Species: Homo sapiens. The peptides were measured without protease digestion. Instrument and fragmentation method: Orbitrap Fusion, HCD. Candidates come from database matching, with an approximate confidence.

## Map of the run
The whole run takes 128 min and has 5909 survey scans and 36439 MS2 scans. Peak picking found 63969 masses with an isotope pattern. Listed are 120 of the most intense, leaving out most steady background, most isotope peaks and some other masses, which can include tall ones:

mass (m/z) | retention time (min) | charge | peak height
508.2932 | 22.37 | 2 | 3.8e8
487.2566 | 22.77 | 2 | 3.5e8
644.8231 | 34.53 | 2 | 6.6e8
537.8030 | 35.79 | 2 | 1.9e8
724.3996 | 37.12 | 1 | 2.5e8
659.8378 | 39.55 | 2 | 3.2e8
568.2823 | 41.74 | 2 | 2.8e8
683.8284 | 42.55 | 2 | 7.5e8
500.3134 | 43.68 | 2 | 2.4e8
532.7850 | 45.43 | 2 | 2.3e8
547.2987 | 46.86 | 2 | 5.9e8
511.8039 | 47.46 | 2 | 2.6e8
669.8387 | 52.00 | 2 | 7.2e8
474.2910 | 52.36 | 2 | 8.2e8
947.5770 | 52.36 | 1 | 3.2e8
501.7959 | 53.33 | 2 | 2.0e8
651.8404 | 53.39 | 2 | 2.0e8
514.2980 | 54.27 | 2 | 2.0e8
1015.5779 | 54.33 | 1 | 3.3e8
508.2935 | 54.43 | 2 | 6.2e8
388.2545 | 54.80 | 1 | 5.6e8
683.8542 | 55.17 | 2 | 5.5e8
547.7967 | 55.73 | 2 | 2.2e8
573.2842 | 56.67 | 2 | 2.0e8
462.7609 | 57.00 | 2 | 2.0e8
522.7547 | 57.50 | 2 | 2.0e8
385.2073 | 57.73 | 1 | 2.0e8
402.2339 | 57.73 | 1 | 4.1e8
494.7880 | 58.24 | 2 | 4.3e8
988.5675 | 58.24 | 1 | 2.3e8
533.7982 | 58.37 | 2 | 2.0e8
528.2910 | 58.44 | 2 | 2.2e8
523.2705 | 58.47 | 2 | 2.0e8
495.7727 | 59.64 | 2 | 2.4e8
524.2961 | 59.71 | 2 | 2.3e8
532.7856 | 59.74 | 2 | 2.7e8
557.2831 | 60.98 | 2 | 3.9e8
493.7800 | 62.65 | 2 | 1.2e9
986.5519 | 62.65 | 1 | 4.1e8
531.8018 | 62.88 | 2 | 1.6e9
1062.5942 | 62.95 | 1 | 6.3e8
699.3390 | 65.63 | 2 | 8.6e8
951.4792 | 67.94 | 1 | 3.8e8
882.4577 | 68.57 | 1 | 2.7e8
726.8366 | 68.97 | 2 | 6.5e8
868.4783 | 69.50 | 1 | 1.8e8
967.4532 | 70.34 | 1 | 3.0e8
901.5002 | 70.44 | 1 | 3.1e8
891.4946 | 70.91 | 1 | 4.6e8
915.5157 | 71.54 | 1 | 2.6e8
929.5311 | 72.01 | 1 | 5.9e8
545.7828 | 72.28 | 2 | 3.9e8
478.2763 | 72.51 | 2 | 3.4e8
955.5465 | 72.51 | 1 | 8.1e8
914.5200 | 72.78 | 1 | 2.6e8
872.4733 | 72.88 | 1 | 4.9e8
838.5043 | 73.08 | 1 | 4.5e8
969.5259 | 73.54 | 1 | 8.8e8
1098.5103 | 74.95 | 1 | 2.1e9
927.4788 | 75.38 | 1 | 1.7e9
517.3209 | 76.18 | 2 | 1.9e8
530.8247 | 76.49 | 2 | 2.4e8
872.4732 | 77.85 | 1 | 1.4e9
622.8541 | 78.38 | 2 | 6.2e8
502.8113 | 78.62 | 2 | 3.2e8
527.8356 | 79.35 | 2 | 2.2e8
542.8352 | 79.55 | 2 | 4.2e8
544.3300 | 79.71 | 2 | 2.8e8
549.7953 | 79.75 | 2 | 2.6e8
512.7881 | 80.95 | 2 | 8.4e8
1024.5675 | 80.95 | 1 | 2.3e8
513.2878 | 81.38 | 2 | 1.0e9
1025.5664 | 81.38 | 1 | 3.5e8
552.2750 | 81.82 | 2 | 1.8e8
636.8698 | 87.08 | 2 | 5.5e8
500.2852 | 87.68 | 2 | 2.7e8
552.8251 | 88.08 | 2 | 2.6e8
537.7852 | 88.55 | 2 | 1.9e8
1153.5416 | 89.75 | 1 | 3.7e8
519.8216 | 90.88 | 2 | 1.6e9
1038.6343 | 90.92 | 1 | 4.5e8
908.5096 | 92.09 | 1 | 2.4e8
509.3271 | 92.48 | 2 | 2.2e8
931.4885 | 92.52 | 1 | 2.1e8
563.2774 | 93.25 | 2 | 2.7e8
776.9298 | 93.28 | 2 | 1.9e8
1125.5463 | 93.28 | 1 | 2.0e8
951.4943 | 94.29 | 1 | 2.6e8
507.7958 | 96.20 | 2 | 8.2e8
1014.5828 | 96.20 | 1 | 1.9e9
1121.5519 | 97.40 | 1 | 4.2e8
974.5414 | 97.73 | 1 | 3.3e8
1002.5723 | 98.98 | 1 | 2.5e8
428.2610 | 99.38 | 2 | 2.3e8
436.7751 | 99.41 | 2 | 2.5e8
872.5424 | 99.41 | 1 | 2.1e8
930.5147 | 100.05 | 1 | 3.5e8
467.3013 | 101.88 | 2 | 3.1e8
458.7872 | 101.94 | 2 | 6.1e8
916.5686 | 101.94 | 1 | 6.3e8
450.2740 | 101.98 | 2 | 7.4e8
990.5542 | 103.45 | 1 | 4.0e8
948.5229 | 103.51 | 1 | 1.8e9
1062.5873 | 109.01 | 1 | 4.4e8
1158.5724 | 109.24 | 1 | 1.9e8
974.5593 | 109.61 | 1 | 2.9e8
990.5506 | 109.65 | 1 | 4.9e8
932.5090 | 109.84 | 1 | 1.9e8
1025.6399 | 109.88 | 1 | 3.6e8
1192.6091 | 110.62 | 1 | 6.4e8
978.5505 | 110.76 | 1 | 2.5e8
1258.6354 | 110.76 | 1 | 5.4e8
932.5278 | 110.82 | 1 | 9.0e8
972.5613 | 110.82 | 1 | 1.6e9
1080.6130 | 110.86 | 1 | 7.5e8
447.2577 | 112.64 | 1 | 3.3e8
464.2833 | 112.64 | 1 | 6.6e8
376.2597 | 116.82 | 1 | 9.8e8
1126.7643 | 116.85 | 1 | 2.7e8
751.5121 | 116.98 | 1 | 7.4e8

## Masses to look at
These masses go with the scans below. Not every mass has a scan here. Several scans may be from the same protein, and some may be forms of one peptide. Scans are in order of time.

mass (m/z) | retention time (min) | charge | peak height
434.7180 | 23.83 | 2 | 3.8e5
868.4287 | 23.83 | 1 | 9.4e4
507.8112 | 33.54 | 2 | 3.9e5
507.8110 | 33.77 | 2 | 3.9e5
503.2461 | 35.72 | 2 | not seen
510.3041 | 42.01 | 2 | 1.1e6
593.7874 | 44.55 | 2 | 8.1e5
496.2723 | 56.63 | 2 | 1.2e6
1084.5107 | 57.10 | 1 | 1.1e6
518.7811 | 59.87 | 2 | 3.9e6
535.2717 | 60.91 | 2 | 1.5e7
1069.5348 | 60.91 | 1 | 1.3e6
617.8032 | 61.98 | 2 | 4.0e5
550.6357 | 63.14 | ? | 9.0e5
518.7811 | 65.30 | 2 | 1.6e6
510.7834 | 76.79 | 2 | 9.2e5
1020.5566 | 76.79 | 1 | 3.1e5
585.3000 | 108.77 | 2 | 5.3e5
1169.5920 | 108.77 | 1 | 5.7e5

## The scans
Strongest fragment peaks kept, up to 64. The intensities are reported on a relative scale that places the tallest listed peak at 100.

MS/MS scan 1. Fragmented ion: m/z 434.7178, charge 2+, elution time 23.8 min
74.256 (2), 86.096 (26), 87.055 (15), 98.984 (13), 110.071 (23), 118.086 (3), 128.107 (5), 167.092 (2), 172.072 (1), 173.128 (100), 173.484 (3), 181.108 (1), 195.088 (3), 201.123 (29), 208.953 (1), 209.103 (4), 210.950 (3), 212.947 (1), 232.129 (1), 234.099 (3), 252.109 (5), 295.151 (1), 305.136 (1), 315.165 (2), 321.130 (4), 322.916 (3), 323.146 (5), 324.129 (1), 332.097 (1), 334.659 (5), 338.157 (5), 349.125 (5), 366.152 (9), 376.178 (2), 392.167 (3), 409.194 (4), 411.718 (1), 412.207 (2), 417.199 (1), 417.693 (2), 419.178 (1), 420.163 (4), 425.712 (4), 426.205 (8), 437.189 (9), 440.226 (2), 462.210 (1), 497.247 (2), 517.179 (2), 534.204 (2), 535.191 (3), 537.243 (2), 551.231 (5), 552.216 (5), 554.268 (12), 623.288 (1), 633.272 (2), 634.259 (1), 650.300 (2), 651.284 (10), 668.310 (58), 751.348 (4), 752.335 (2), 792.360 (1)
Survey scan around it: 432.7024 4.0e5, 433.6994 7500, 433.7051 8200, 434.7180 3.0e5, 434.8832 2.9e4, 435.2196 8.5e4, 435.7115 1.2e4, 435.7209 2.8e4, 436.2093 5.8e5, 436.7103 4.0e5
Identified fragments: [(118.086, "y(1) +V"), (232.129, "y(2) +N"), (440.226, "y(4) +HA"), (497.247, "y(5) +G"), (554.268, "y(6) +G"), (668.310, "y(7) +N"), (334.659, "y(7)++"), (201.123, "b(2) +SL"), (315.165, "b(3) +N"), (751.348, "b(8)"), (376.178, "b(8)++"), (537.243, "y(6)-NH3"), (651.284, "y(7)-NH3"), (173.128, "a(2)"), (425.712, "p-H2O++"), (426.205, "p-NH3++"), (167.092, "internal GH-CO"), (172.072, "internal NG"), (181.108, "internal HA-CO"), (195.088, "internal GH"), (209.103, "internal HA"), (252.109, "internal GGH"), (323.146, "internal HAN"), (366.152, "internal NGGH"), (86.096, "Imm-L/I"), (87.055, "Imm-N"), (110.071, "Imm-H")]
Candidate peptides:
#1 SLNGGHANV, confident, 99%
From: UV radiation resistance-associated gene protein (UVRAG, Q9P2Y5)

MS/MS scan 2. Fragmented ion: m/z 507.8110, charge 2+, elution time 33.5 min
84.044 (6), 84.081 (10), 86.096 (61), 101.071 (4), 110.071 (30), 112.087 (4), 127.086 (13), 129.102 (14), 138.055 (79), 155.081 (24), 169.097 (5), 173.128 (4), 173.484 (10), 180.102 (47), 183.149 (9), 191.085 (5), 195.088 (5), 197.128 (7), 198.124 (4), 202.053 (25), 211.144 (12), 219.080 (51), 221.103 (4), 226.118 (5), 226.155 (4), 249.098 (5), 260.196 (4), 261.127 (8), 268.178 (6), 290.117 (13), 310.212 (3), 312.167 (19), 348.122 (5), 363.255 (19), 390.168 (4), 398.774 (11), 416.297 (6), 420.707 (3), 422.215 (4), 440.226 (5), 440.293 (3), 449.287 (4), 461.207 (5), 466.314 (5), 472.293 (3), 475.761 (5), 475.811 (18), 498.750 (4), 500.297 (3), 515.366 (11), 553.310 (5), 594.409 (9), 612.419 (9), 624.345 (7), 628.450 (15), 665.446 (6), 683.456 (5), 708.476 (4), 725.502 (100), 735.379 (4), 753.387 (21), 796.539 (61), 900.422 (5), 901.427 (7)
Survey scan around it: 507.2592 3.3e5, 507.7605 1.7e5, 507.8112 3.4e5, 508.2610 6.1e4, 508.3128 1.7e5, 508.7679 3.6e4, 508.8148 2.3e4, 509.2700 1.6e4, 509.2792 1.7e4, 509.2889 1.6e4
Identified fragments: [(260.196, "y(2) +KI"), (416.297, "y(3) +R"), (515.366, "y(4) +V"), (628.450, "y(5) +L"), (725.502, "y(6) +P"), (363.255, "y(6)++"), (796.539, "y(7) +A"), (398.774, "y(7)++"), (472.293, "y(8)++ +M(+15.99)"), (219.080, "b(2) +AM(+15.99)"), (290.117, "b(3) +A"), (708.476, "y(6)-NH3"), (440.293, "y(8)-CH4SO++"), (155.081, "b(2)-CH4SO"), (226.118, "b(3)-CH4SO"), (191.085, "a(2)"), (475.811, "p-CH4SO++"), (169.097, "internal AP"), (183.149, "internal PL-CO"), (211.144, "internal PL"), (310.212, "internal PLV"), (466.314, "internal PLVR"), (594.409, "internal PLVRK"), (84.081, "Imm-K-NH3"), (86.096, "Imm-L/I"), (112.087, "Imm-R-NH3")]
Candidate peptides:
#1 AM(+15.99)APLVRKI, confident, 99%
From: Neuronal acetylcholine receptor subunit alpha-5 (CHRNA5, P30532)
Likely interfering peptide: IM(+15.99)EAIQHGV, charge 2, m/z 507.26; its peaks: b(2) 261.127, y(3) 312.167, b(3) 390.168, y(4) 440.226, b(4) 461.207, y(5) 553.310, y(6) 624.345, y(7) 753.387, y(8) 900.422

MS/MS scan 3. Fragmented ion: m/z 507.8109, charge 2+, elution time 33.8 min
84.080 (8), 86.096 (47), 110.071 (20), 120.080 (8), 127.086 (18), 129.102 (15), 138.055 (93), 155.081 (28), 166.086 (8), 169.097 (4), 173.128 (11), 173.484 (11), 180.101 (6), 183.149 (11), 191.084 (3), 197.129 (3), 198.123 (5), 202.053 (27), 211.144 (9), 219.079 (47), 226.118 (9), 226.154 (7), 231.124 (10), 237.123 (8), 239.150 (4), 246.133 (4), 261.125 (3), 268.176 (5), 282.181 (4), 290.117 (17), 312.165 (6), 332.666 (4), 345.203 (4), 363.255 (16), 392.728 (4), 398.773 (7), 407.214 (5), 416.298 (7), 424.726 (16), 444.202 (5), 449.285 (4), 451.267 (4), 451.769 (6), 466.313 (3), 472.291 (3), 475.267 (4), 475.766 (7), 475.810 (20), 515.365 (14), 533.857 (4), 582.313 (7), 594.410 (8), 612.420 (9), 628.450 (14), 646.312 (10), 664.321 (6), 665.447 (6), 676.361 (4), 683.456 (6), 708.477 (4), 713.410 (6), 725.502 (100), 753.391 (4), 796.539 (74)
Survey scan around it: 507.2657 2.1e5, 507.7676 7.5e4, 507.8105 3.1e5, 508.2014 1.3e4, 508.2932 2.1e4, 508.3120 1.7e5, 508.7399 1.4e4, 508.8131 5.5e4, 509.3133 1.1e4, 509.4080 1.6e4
Same precursor as scan 2 and at about the same time. Recurring here: scan 2's y(3), y(4), y(5), y(6), y(6)++, y(7), y(7)++ and y(8)++.
Identified fragments: [(416.298, "y(3) +RKI"), (515.365, "y(4) +V"), (628.450, "y(5) +L"), (725.502, "y(6) +P"), (363.255, "y(6)++"), (796.539, "y(7) +A"), (398.773, "y(7)++"), (472.291, "y(8)++ +M(+15.99)"), (219.079, "b(2) +AM(+15.99)"), (290.117, "b(3) +A"), (708.477, "y(6)-NH3"), (155.081, "b(2)-CH4SO"), (226.118, "b(3)-CH4SO"), (191.084, "a(2)"), (475.810, "p-CH4SO++"), (169.097, "internal AP"), (183.149, "internal PL-CO"), (211.144, "internal PL"), (282.181, "internal APL"), (466.313, "internal PLVR"), (594.410, "internal PLVRK"), (84.080, "Imm-K-NH3"), (86.096, "Imm-L/I")]
Candidate peptides:
#1 AM(+15.99)APLVRKI, confident, 99%
From: Neuronal acetylcholine receptor subunit alpha-5 (CHRNA5, P30532)

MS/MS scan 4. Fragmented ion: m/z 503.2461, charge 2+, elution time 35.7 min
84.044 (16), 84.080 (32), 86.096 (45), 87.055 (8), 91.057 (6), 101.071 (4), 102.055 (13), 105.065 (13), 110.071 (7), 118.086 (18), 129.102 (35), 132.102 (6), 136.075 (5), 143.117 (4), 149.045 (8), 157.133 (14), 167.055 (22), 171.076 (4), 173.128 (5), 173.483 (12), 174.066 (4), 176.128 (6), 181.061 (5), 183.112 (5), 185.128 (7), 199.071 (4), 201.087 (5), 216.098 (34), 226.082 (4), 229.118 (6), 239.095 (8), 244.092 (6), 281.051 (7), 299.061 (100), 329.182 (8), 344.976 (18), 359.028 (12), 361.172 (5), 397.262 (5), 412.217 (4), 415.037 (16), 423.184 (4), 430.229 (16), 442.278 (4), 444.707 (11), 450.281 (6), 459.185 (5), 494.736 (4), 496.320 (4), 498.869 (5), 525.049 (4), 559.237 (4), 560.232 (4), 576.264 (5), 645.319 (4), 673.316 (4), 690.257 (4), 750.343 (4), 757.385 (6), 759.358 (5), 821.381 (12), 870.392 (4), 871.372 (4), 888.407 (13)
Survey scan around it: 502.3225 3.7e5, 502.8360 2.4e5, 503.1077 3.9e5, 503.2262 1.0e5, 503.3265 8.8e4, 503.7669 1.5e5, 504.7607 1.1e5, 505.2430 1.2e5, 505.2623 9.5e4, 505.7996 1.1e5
Identified fragments: [(118.086, "y(1) +V"), (361.172, "y(3) +NE"), (576.264, "y(5) +SQ"), (216.098, "b(2) +SQ"), (329.182, "b(3) +L"), (430.229, "b(4) +T"), (645.319, "b(6) +SQ"), (759.358, "b(7) +N"), (888.407, "b(8) +E"), (229.118, "y(2)-H2O"), (559.237, "y(5)-NH3"), (199.071, "b(2)-NH3"), (412.217, "b(4)-H2O"), (870.392, "b(8)-H2O"), (871.372, "b(8)-NH3"), (494.736, "p-NH3++"), (459.185, "internal SQNE"), (84.044, "Imm-E-H2O"), (86.096, "Imm-L/I"), (87.055, "Imm-N"), (101.071, "Imm-Q"), (102.055, "Imm-E")]
Candidate peptides:
#1 SQLTSQNEV, confident, 99%
From: GRIP and coiled-coil domain-containing protein 2 (GCC2, Q8IWJ2)

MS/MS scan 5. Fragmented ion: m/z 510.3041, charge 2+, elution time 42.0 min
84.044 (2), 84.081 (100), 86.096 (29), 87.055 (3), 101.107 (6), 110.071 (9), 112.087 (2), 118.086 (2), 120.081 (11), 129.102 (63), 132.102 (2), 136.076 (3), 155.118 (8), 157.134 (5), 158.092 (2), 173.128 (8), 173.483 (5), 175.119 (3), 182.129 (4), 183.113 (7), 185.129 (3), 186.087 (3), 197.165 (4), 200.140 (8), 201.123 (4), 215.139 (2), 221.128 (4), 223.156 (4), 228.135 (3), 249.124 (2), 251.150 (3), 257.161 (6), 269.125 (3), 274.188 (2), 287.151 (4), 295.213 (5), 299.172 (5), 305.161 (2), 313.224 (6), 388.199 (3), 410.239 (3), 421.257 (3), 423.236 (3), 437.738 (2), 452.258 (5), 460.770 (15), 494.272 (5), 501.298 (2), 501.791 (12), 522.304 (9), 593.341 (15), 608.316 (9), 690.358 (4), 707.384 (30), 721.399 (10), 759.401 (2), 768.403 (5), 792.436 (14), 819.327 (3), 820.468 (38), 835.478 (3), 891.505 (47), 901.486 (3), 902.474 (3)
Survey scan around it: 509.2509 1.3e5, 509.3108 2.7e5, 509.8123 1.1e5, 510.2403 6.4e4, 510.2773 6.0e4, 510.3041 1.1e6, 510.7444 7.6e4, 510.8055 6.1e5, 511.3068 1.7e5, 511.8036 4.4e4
Identified fragments: [(118.086, "y(1) +V"), (274.188, "y(2) +R"), (421.257, "y(3) +F"), (522.304, "y(4) +T"), (593.341, "y(5) +A"), (707.384, "y(6) +N"), (820.468, "y(7) +L"), (891.505, "y(8) +A"), (200.140, "b(2) +KA"), (313.224, "b(3) +L"), (257.161, "y(2)-NH3"), (690.358, "y(6)-NH3"), (437.738, "y(8)-NH3++"), (182.129, "b(2)-H2O"), (183.113, "b(2)-NH3"), (295.213, "b(3)-H2O"), (410.239, "b(4)-NH3"), (101.107, "a(1)"), (501.298, "p-H2O++"), (501.791, "p-NH3++"), (157.134, "internal AL-CO"), (158.092, "internal NA-CO"), (185.129, "internal AL"), (186.087, "internal NA"), (221.128, "internal TF-CO"), (228.135, "internal LN"), (249.124, "internal TF"), (299.172, "internal ALN"), (84.081, "Imm-K-NH3"), (86.096, "Imm-L/I"), (87.055, "Imm-N"), (112.087, "Imm-R-NH3"), (120.081, "Imm-F")]
Candidate peptides:
#1 KALNATFRV, confident, 99%
From: Sorting nexin-4 (SNX4, O95219)

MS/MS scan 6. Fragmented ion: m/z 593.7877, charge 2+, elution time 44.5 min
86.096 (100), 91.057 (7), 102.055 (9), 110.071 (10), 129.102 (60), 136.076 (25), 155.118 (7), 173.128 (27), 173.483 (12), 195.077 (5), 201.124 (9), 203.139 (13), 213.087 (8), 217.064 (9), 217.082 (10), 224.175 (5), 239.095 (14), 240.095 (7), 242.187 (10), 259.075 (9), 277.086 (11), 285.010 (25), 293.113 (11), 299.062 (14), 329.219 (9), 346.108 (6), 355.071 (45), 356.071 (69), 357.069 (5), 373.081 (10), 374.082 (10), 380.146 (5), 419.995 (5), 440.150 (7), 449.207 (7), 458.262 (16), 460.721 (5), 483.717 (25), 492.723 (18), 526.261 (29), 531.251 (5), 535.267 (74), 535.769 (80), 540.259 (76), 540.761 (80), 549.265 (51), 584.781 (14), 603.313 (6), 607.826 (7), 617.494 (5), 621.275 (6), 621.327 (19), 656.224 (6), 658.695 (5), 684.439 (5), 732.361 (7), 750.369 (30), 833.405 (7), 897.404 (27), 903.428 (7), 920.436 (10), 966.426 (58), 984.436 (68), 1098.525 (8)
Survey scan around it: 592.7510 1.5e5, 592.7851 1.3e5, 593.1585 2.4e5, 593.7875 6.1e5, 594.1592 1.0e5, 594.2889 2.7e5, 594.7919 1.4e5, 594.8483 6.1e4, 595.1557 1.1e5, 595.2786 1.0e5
Identified fragments: [(203.139, "y(2) +IA"), (242.187, "b(2) +KL"), (329.219, "b(3) +S"), (458.262, "b(4) +E"), (621.327, "b(5) +Y"), (750.369, "b(6) +E"), (897.404, "b(7) +M(+15.99)"), (449.207, "b(7)++"), (984.436, "b(8) +S"), (492.723, "b(8)++"), (549.265, "b(9)++ +I"), (224.175, "b(2)-H2O"), (603.313, "b(5)-H2O"), (732.361, "b(6)-H2O"), (833.405, "b(7)-CH4SO"), (920.436, "b(8)-CH4SO"), (966.426, "b(8)-H2O"), (483.717, "b(8)-H2O++"), (540.259, "b(9)-H2O++"), (584.781, "p-H2O++"), (173.128, "internal LS-CO"), (201.124, "internal LS"), (217.082, "internal SE"), (259.075, "internal EM(+15.99)-H2O"), (277.086, "internal EM(+15.99)"), (293.113, "internal EY"), (380.146, "internal SEY"), (440.150, "internal YEM(+15.99)"), (86.096, "Imm-L/I"), (102.055, "Imm-E"), (136.076, "Imm-Y"), (540.761, "b(9)-H2O++ isotope")]
Candidate peptides:
#1 KLSEYEM(+15.99)SIA, confident, 99%
From: Outer mitochondrial transmembrane helix translocase (ATAD1, Q8NBU5)

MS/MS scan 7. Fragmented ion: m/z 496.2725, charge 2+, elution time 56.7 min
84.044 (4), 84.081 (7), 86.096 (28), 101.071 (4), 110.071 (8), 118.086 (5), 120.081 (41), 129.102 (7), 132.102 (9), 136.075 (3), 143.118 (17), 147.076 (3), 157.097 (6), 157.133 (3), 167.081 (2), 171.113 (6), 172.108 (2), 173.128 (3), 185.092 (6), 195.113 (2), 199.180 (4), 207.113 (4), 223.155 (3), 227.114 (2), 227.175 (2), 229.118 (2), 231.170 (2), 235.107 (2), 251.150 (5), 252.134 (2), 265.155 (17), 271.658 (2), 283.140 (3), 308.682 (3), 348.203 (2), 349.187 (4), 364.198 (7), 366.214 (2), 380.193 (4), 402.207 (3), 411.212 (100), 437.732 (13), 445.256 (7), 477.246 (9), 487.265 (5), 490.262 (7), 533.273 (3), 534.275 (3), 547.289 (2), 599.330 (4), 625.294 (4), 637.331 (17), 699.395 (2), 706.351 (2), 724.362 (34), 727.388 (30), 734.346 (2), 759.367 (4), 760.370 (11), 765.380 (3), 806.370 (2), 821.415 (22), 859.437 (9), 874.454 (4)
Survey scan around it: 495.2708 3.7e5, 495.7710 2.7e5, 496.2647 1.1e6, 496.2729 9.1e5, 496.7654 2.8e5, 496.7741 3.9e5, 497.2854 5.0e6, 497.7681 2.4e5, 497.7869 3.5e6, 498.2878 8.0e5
Identified fragments: [(118.086, "y(1) +V"), (265.155, "y(2) +F"), (547.289, "y(5) +PGQ"), (251.150, "b(2) +HL"), (348.203, "b(3) +P"), (445.256, "b(4) +P"), (271.658, "b(5)++ +P"), (599.330, "b(6) +G"), (727.388, "b(7) +Q"), (364.198, "b(7)++"), (874.454, "b(8) +F"), (437.732, "b(8)++"), (724.362, "y(7)-NH3"), (223.155, "a(2)"), (699.395, "a(7)"), (487.265, "p-H2O++"), (195.113, "internal PP"), (252.134, "internal PPG"), (283.140, "internal PGQ"), (349.187, "internal PPPG"), (380.193, "internal PPGQ"), (477.246, "internal PPPGQ"), (84.044, "Imm-Q-NH3"), (86.096, "Imm-L/I"), (101.071, "Imm-Q"), (110.071, "Imm-H"), (120.081, "Imm-F")]
Candidate peptides:
#1 HLPPPGQFV, confident, 99%
From: E3 ubiquitin-protein ligase RNF38 (RNF38, Q9H0F5)

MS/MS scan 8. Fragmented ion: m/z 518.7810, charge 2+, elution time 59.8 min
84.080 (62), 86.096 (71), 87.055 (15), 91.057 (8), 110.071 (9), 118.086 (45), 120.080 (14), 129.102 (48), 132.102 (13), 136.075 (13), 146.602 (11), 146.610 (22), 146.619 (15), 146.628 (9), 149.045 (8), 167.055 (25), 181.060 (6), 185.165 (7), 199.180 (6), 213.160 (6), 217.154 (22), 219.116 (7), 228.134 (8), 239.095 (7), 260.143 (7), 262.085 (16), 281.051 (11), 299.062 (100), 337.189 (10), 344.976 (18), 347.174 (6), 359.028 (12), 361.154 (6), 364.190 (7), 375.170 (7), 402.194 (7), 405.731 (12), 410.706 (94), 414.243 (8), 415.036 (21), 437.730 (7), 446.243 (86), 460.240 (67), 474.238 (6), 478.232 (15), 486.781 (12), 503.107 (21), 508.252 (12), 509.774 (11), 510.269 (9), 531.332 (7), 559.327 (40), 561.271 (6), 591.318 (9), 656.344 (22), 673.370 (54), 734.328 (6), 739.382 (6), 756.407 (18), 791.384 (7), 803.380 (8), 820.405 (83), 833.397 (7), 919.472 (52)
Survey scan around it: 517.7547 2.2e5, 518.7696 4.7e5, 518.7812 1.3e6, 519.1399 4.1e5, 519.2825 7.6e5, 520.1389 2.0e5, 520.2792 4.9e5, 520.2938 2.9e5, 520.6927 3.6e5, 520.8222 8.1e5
Identified fragments: [(118.086, "y(1) +V"), (217.154, "y(2) +V"), (364.190, "y(3) +M(+15.99)"), (478.232, "y(4) +N"), (591.318, "y(5) +L"), (260.143, "b(2) +KM"), (347.174, "b(3) +S"), (446.243, "b(4) +V"), (559.327, "b(5) +L"), (673.370, "b(6) +N"), (337.189, "b(6)++"), (820.405, "b(7) +M(+15.99)"), (410.706, "b(7)++"), (919.472, "b(8) +V"), (460.240, "b(8)++"), (656.344, "b(6)-NH3"), (756.407, "b(7)-CH4SO"), (803.380, "b(7)-NH3"), (402.194, "b(7)-NH3++"), (531.332, "a(5)"), (486.781, "p-CH4SO++"), (509.774, "p-H2O++"), (510.269, "p-NH3++"), (185.165, "internal VL-CO"), (213.160, "internal VL"), (228.134, "internal LN"), (262.085, "internal NM(+15.99)"), (361.154, "internal NM(+15.99)V"), (375.170, "internal LNM(+15.99)"), (474.238, "internal VLNM(+15.99)"), (84.080, "Imm-K-NH3"), (86.096, "Imm-L/I"), (87.055, "Imm-N")]
Candidate peptides:
#1 KMSVLNM(+15.99)VV, confident, 99%
From: Pre-rRNA-processing protein TSR1 homolog (TSR1, Q2NL82)

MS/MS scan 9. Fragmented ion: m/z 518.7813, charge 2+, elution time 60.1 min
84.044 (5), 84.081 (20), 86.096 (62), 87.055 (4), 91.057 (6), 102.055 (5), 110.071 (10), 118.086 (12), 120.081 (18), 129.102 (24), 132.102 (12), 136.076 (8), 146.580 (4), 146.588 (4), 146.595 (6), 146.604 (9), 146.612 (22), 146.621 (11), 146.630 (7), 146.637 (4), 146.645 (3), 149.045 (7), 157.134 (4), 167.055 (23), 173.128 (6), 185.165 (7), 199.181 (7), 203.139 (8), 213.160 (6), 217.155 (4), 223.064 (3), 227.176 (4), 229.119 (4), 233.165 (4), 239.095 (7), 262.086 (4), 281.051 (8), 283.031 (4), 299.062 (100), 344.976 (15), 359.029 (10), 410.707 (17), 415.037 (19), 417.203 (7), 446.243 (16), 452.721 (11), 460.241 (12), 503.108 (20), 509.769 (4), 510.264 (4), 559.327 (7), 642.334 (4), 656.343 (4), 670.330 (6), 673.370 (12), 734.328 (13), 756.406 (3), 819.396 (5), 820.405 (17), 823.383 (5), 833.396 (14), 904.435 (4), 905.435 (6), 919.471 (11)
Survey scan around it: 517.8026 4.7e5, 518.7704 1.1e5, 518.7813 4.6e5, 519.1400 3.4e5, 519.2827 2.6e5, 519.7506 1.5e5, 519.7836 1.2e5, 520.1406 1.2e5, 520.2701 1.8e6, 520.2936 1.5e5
Same precursor as scan 8 and at about the same time. Shared peaks include that scan's b(5), b(6), b(7), b(7)++, b(8), b(8)++, y(1) and y(2).
Identified fragments: [(118.086, "y(1) +V"), (217.155, "y(2) +V"), (446.243, "b(4)"), (559.327, "b(5) +L"), (673.370, "b(6) +N"), (820.405, "b(7) +M(+15.99)"), (410.707, "b(7)++"), (919.471, "b(8) +V"), (460.241, "b(8)++"), (656.343, "b(6)-NH3"), (756.406, "b(7)-CH4SO"), (510.264, "p-NH3++"), (84.081, "Imm-K-NH3"), (86.096, "Imm-L/I"), (87.055, "Imm-N")]
Candidate peptides:
#1 KMSVLNM(+15.99)VV, confident, 99%
From: Pre-rRNA-processing protein TSR1 homolog (TSR1, Q2NL82)

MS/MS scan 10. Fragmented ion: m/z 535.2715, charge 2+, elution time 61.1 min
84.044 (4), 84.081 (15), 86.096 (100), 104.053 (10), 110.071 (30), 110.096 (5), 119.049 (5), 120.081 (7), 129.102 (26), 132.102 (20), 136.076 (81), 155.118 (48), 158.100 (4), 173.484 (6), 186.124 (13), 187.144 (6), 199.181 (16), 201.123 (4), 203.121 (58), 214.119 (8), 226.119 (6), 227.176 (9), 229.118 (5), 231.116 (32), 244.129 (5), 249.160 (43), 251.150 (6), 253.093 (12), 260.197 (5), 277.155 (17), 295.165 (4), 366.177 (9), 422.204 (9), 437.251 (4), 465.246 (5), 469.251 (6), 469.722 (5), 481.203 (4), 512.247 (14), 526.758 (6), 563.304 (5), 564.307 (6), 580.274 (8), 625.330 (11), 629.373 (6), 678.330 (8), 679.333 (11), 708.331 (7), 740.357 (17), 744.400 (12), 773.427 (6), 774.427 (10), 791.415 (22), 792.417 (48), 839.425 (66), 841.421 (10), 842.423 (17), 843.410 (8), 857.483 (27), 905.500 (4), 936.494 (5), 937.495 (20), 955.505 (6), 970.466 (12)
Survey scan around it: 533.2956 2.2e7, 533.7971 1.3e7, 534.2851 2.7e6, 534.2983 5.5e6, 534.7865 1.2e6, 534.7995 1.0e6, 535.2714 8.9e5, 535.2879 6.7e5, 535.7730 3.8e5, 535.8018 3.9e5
Identified fragments: [(132.102, "y(1) +L"), (512.247, "y(4) +HDQ"), (625.330, "y(5) +I"), (740.357, "y(6) +D"), (839.425, "y(7) +V"), (970.466, "y(8) +M"), (231.116, "b(2) +VM"), (469.722, "b(8)++"), (203.121, "a(2)"), (526.758, "p-NH3++"), (366.177, "internal DIH"), (465.246, "internal VDIH"), (481.203, "internal DIHD"), (84.044, "Imm-Q-NH3"), (86.096, "Imm-L/I"), (104.053, "Imm-M"), (110.071, "Imm-H")]
Candidate peptides:
#1 VMVDIHDQL, confident, 99%
From: E3 ubiquitin-protein ligase RNF38 (RNF38, Q9H0F5)

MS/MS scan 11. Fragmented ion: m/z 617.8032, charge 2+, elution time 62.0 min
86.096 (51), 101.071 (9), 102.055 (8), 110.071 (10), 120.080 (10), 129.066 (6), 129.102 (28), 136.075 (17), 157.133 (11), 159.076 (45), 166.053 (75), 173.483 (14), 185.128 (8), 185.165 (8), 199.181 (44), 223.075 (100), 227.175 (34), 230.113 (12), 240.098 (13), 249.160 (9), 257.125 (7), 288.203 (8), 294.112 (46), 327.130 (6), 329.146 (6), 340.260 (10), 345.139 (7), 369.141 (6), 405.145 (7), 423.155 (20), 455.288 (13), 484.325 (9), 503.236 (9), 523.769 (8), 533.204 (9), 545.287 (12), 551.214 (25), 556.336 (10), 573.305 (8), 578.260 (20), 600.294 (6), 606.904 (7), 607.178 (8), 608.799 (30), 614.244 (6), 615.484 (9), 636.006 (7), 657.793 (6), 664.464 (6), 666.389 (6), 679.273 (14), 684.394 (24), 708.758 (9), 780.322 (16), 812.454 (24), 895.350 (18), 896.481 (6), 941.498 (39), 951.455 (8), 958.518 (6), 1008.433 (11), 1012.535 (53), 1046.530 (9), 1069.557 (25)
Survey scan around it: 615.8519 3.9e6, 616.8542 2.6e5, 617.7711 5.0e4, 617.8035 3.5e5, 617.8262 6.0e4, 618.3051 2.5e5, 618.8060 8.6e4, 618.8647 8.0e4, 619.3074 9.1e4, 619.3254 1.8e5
Identified fragments: [(166.053, "y(1) +M(+15.99)"), (223.075, "y(2) +G"), (294.112, "y(3) +A"), (423.155, "y(4) +E"), (551.214, "y(5) +Q"), (679.273, "y(6) +Q"), (780.322, "y(7) +T"), (895.350, "y(8) +D"), (1008.433, "y(9) +L"), (227.175, "b(2) +LL"), (340.260, "b(3) +L"), (455.288, "b(4) +D"), (556.336, "b(5) +T"), (684.394, "b(6) +Q"), (812.454, "b(7) +Q"), (941.498, "b(8) +E"), (1012.535, "b(9) +A"), (1069.557, "b(10) +G"), (159.076, "y(2)-CH4SO"), (230.113, "y(3)-CH4SO"), (405.145, "y(4)-H2O"), (533.204, "y(5)-H2O"), (666.389, "b(6)-H2O"), (199.181, "a(2)"), (608.799, "p-H2O++"), (129.066, "internal AG"), (257.125, "internal QQ"), (327.130, "internal DTQ-H2O"), (329.146, "internal QEA"), (345.139, "internal DTQ"), (86.096, "Imm-L/I"), (101.071, "Imm-Q"), (102.055, "Imm-E")]
Candidate peptides:
#1 LLLDTQQEAGM(+15.99), confident, 99%
From: Pre-rRNA-processing protein TSR1 homolog (TSR1, Q2NL82)

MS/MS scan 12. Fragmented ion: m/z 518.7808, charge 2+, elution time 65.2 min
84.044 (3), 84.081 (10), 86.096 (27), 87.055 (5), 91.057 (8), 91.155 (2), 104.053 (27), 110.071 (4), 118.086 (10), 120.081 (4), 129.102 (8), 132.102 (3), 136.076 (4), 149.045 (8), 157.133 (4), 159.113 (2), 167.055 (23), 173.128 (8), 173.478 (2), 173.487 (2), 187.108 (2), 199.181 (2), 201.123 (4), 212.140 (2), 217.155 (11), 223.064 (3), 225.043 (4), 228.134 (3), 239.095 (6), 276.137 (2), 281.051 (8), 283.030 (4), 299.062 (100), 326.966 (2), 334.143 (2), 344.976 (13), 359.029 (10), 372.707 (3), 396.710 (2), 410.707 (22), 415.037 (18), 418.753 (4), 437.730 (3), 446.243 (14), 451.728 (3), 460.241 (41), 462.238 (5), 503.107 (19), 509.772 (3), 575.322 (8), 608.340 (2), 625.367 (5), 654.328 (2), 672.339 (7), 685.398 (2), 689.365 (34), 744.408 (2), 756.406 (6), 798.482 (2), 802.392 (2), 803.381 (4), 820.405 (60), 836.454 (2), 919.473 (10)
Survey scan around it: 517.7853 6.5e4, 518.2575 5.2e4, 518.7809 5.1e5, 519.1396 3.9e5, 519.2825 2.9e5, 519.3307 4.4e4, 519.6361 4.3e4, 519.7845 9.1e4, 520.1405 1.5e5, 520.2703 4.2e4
Same precursor as scan 8, but 5 min later. A modification may sit on another residue here, which would move the fragments between the two sites. The peaks in common include that scan's b(7), b(7)++, b(8), b(8)++, y(1) and y(2).
Identified fragments: [(118.086, "y(1) +V"), (217.155, "y(2) +V"), (276.137, "b(2) +KM(+15.99)"), (462.238, "b(4) +SV"), (575.322, "b(5) +L"), (689.365, "b(6) +N"), (820.405, "b(7) +M"), (410.707, "b(7)++"), (919.473, "b(8) +V"), (460.241, "b(8)++"), (212.140, "b(2)-CH4SO"), (625.367, "b(6)-CH4SO"), (672.339, "b(6)-NH3"), (756.406, "b(7)-CH4SO"), (802.392, "b(7)-H2O"), (803.381, "b(7)-NH3"), (451.728, "b(8)-NH3++"), (509.772, "p-H2O++"), (159.113, "internal SV-CO"), (187.108, "internal SV"), (228.134, "internal LN"), (334.143, "internal M(+15.99)SV"), (84.081, "Imm-K-NH3"), (86.096, "Imm-L/I"), (87.055, "Imm-N"), (104.053, "Imm-M")]
Candidate peptides:
#1 KM(+15.99)SVLNMVV, confident, 99%
From: Pre-rRNA-processing protein TSR1 homolog (TSR1, Q2NL82)

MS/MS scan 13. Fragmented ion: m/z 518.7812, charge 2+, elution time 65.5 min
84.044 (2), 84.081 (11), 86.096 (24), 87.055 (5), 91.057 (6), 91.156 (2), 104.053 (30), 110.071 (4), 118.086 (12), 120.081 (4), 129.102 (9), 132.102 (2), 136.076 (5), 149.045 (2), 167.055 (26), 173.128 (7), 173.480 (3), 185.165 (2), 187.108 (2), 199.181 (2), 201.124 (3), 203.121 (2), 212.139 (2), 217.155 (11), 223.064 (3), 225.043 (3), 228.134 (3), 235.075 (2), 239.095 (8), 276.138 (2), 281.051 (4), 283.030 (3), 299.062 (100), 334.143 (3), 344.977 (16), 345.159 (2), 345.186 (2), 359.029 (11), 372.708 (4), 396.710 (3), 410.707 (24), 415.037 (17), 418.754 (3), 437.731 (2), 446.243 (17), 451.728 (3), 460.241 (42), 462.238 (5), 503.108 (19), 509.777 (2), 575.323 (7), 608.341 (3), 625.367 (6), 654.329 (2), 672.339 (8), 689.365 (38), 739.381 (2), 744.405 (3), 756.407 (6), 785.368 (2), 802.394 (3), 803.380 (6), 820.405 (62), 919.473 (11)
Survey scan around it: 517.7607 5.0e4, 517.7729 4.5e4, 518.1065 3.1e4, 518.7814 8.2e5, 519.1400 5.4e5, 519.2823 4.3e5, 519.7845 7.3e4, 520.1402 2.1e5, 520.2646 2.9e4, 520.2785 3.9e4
The same precursor as scan 9, but 5 min later. A modification may sit on another residue here, which would move the fragments between the two sites. The peaks in common include that scan's b(7), b(7)++, b(8), b(8)++, y(1) and y(2).
Identified fragments: [(118.086, "y(1) +V"), (217.155, "y(2) +V"), (276.138, "b(2) +KM(+15.99)"), (462.238, "b(4) +SV"), (575.323, "b(5) +L"), (689.365, "b(6) +N"), (345.186, "b(6)++"), (820.405, "b(7) +M"), (410.707, "b(7)++"), (919.473, "b(8) +V"), (460.241, "b(8)++"), (212.139, "b(2)-CH4SO"), (345.159, "b(3)-H2O"), (625.367, "b(6)-CH4SO"), (672.339, "b(6)-NH3"), (756.407, "b(7)-CH4SO"), (802.394, "b(7)-H2O"), (803.380, "b(7)-NH3"), (451.728, "b(8)-NH3++"), (509.777, "p-H2O++"), (187.108, "internal SV"), (228.134, "internal LN"), (235.075, "internal M(+15.99)S"), (334.143, "internal M(+15.99)SV"), (84.081, "Imm-K-NH3"), (86.096, "Imm-L/I"), (87.055, "Imm-N"), (104.053, "Imm-M")]
Candidate peptides:
#1 KM(+15.99)SVLNMVV, confident, 99%
From: Pre-rRNA-processing protein TSR1 homolog (TSR1, Q2NL82)

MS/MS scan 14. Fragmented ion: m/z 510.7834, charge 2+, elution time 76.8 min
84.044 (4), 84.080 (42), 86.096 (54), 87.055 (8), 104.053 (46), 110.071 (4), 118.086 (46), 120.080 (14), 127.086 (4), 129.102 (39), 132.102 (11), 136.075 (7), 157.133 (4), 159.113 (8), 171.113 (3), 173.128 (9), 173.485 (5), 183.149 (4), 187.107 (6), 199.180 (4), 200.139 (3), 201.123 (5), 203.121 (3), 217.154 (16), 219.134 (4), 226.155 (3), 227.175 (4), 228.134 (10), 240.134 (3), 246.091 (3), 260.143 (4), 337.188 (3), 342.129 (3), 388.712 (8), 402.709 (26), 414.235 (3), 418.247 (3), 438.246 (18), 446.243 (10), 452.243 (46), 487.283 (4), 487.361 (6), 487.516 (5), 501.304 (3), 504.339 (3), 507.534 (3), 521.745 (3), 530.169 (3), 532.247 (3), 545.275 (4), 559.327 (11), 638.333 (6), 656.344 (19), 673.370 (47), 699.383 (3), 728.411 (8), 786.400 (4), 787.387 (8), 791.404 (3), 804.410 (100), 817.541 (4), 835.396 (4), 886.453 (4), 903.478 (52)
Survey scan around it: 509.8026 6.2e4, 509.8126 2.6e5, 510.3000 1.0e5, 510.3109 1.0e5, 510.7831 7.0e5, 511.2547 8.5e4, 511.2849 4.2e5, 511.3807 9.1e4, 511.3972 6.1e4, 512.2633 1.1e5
Relative to scan 12, this peptide measures about 15.99 Da lighter. The peaks in common include that scan's y(1) and y(2). Moved by the same mass: scan 12's b(2) to 260.143, b(4) to 446.243, b(5) to 559.327, b(6) to 673.370, b(7) to 804.410.
Identified fragments: [(118.086, "y(1) +V"), (217.154, "y(2) +V"), (260.143, "b(2) +KM"), (446.243, "b(4) +SV"), (559.327, "b(5) +L"), (673.370, "b(6) +N"), (337.188, "b(6)++"), (804.410, "b(7) +M"), (402.709, "b(7)++"), (903.478, "b(8) +V"), (452.243, "b(8)++"), (656.344, "b(6)-NH3"), (786.400, "b(7)-H2O"), (787.387, "b(7)-NH3"), (886.453, "b(8)-NH3"), (418.247, "a(4)"), (159.113, "internal SV-CO"), (187.107, "internal SV"), (200.139, "internal LN-CO"), (228.134, "internal LN"), (246.091, "internal NM"), (414.235, "internal SVLN"), (84.080, "Imm-K-NH3"), (86.096, "Imm-L/I"), (87.055, "Imm-N"), (104.053, "Imm-M")]
Candidate peptides:
#1 KMSVLNMVV, confident, 99%
From: Pre-rRNA-processing protein TSR1 homolog (TSR1, Q2NL82)

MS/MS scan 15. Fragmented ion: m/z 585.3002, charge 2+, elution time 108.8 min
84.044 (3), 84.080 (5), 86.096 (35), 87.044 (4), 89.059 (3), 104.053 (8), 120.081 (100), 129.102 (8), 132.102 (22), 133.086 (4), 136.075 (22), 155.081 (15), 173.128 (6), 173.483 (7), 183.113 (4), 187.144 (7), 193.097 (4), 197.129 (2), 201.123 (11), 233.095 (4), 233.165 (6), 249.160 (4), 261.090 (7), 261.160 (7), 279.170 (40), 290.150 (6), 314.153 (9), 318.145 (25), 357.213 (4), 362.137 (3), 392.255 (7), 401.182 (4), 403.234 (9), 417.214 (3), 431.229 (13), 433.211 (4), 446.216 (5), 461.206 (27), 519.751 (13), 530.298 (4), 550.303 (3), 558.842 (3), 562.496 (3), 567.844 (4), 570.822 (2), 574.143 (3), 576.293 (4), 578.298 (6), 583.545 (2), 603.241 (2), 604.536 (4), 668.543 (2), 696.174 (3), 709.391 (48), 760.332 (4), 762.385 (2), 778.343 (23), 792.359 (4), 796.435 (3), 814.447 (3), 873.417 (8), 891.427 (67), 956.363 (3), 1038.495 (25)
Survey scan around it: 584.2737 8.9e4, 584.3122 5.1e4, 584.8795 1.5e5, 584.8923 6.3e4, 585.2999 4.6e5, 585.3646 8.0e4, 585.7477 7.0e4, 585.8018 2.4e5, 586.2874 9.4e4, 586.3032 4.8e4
Identified fragments: [(132.102, "y(1) +L"), (279.170, "y(2) +F"), (392.255, "y(3) +L"), (709.391, "y(6) +PGY"), (201.123, "b(2) +VT"), (461.206, "b(4) +ME"), (778.343, "b(7) +PGY"), (891.427, "b(8) +L"), (1038.495, "b(9) +F"), (261.160, "y(2)-H2O"), (183.113, "b(2)-H2O"), (314.153, "b(3)-H2O"), (760.332, "b(7)-H2O"), (873.417, "b(8)-H2O"), (173.128, "a(2)"), (433.211, "a(4)"), (576.293, "p-H2O++"), (155.081, "internal PG"), (233.095, "internal TM"), (261.090, "internal ME"), (318.145, "internal PGY"), (362.137, "internal TME"), (431.229, "internal PGYL"), (578.298, "internal PGYLF"), (84.044, "Imm-E-H2O"), (86.096, "Imm-L/I"), (104.053, "Imm-M"), (120.081, "Imm-F"), (136.075, "Imm-Y")]
Candidate peptides:
#1 VTMEPGYLFL, confident, 99%
From: Cleavage and polyadenylation specificity factor subunit 1 (CPSF1, Q10570)

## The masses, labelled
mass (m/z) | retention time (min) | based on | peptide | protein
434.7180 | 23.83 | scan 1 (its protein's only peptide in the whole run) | SLNGGHANV | UVRAG (rests on one peptide)
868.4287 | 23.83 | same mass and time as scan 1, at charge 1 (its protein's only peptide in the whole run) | SLNGGHANV | UVRAG (rests on one peptide)
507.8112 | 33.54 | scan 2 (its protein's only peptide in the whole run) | AM(+15.99)APLVRKI | CHRNA5 (rests on one peptide)
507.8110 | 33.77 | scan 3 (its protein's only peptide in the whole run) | AM(+15.99)APLVRKI | CHRNA5 (rests on one peptide)
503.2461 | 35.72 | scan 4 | SQLTSQNEV | GCC2
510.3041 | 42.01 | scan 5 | KALNATFRV | SNX4
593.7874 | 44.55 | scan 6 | KLSEYEM(+15.99)SIA | ATAD1
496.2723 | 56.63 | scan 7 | HLPPPGQFV | RNF38
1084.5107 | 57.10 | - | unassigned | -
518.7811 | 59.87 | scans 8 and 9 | KMSVLNM(+15.99)VV | TSR1
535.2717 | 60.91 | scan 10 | VMVDIHDQL | RNF38
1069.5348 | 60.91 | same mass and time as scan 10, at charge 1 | VMVDIHDQL | RNF38
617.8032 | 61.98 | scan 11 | LLLDTQQEAGM(+15.99) | TSR1
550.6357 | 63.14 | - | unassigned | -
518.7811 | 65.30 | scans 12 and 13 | KM(+15.99)SVLNMVV | TSR1
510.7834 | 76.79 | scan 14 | KMSVLNMVV | TSR1
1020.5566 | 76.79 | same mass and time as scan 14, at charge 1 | KMSVLNMVV | TSR1
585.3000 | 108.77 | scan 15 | VTMEPGYLFL | CPSF1
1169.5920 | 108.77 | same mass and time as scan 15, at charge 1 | VTMEPGYLFL | CPSF1

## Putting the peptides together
- Scans 7 and 10: 2 peptides of E3 ubiquitin-protein ligase RNF38 (RNF38, Q9H0F5). These scans cover residues 183-191 and 286-294 of its 515 residues.
- Scans 8, 9, 11, 12, 13 and 14: 2 peptides of Pre-rRNA-processing protein TSR1 homolog (TSR1, Q2NL82). These scans cover residues 221-231 and 590-598 of its 804 residues.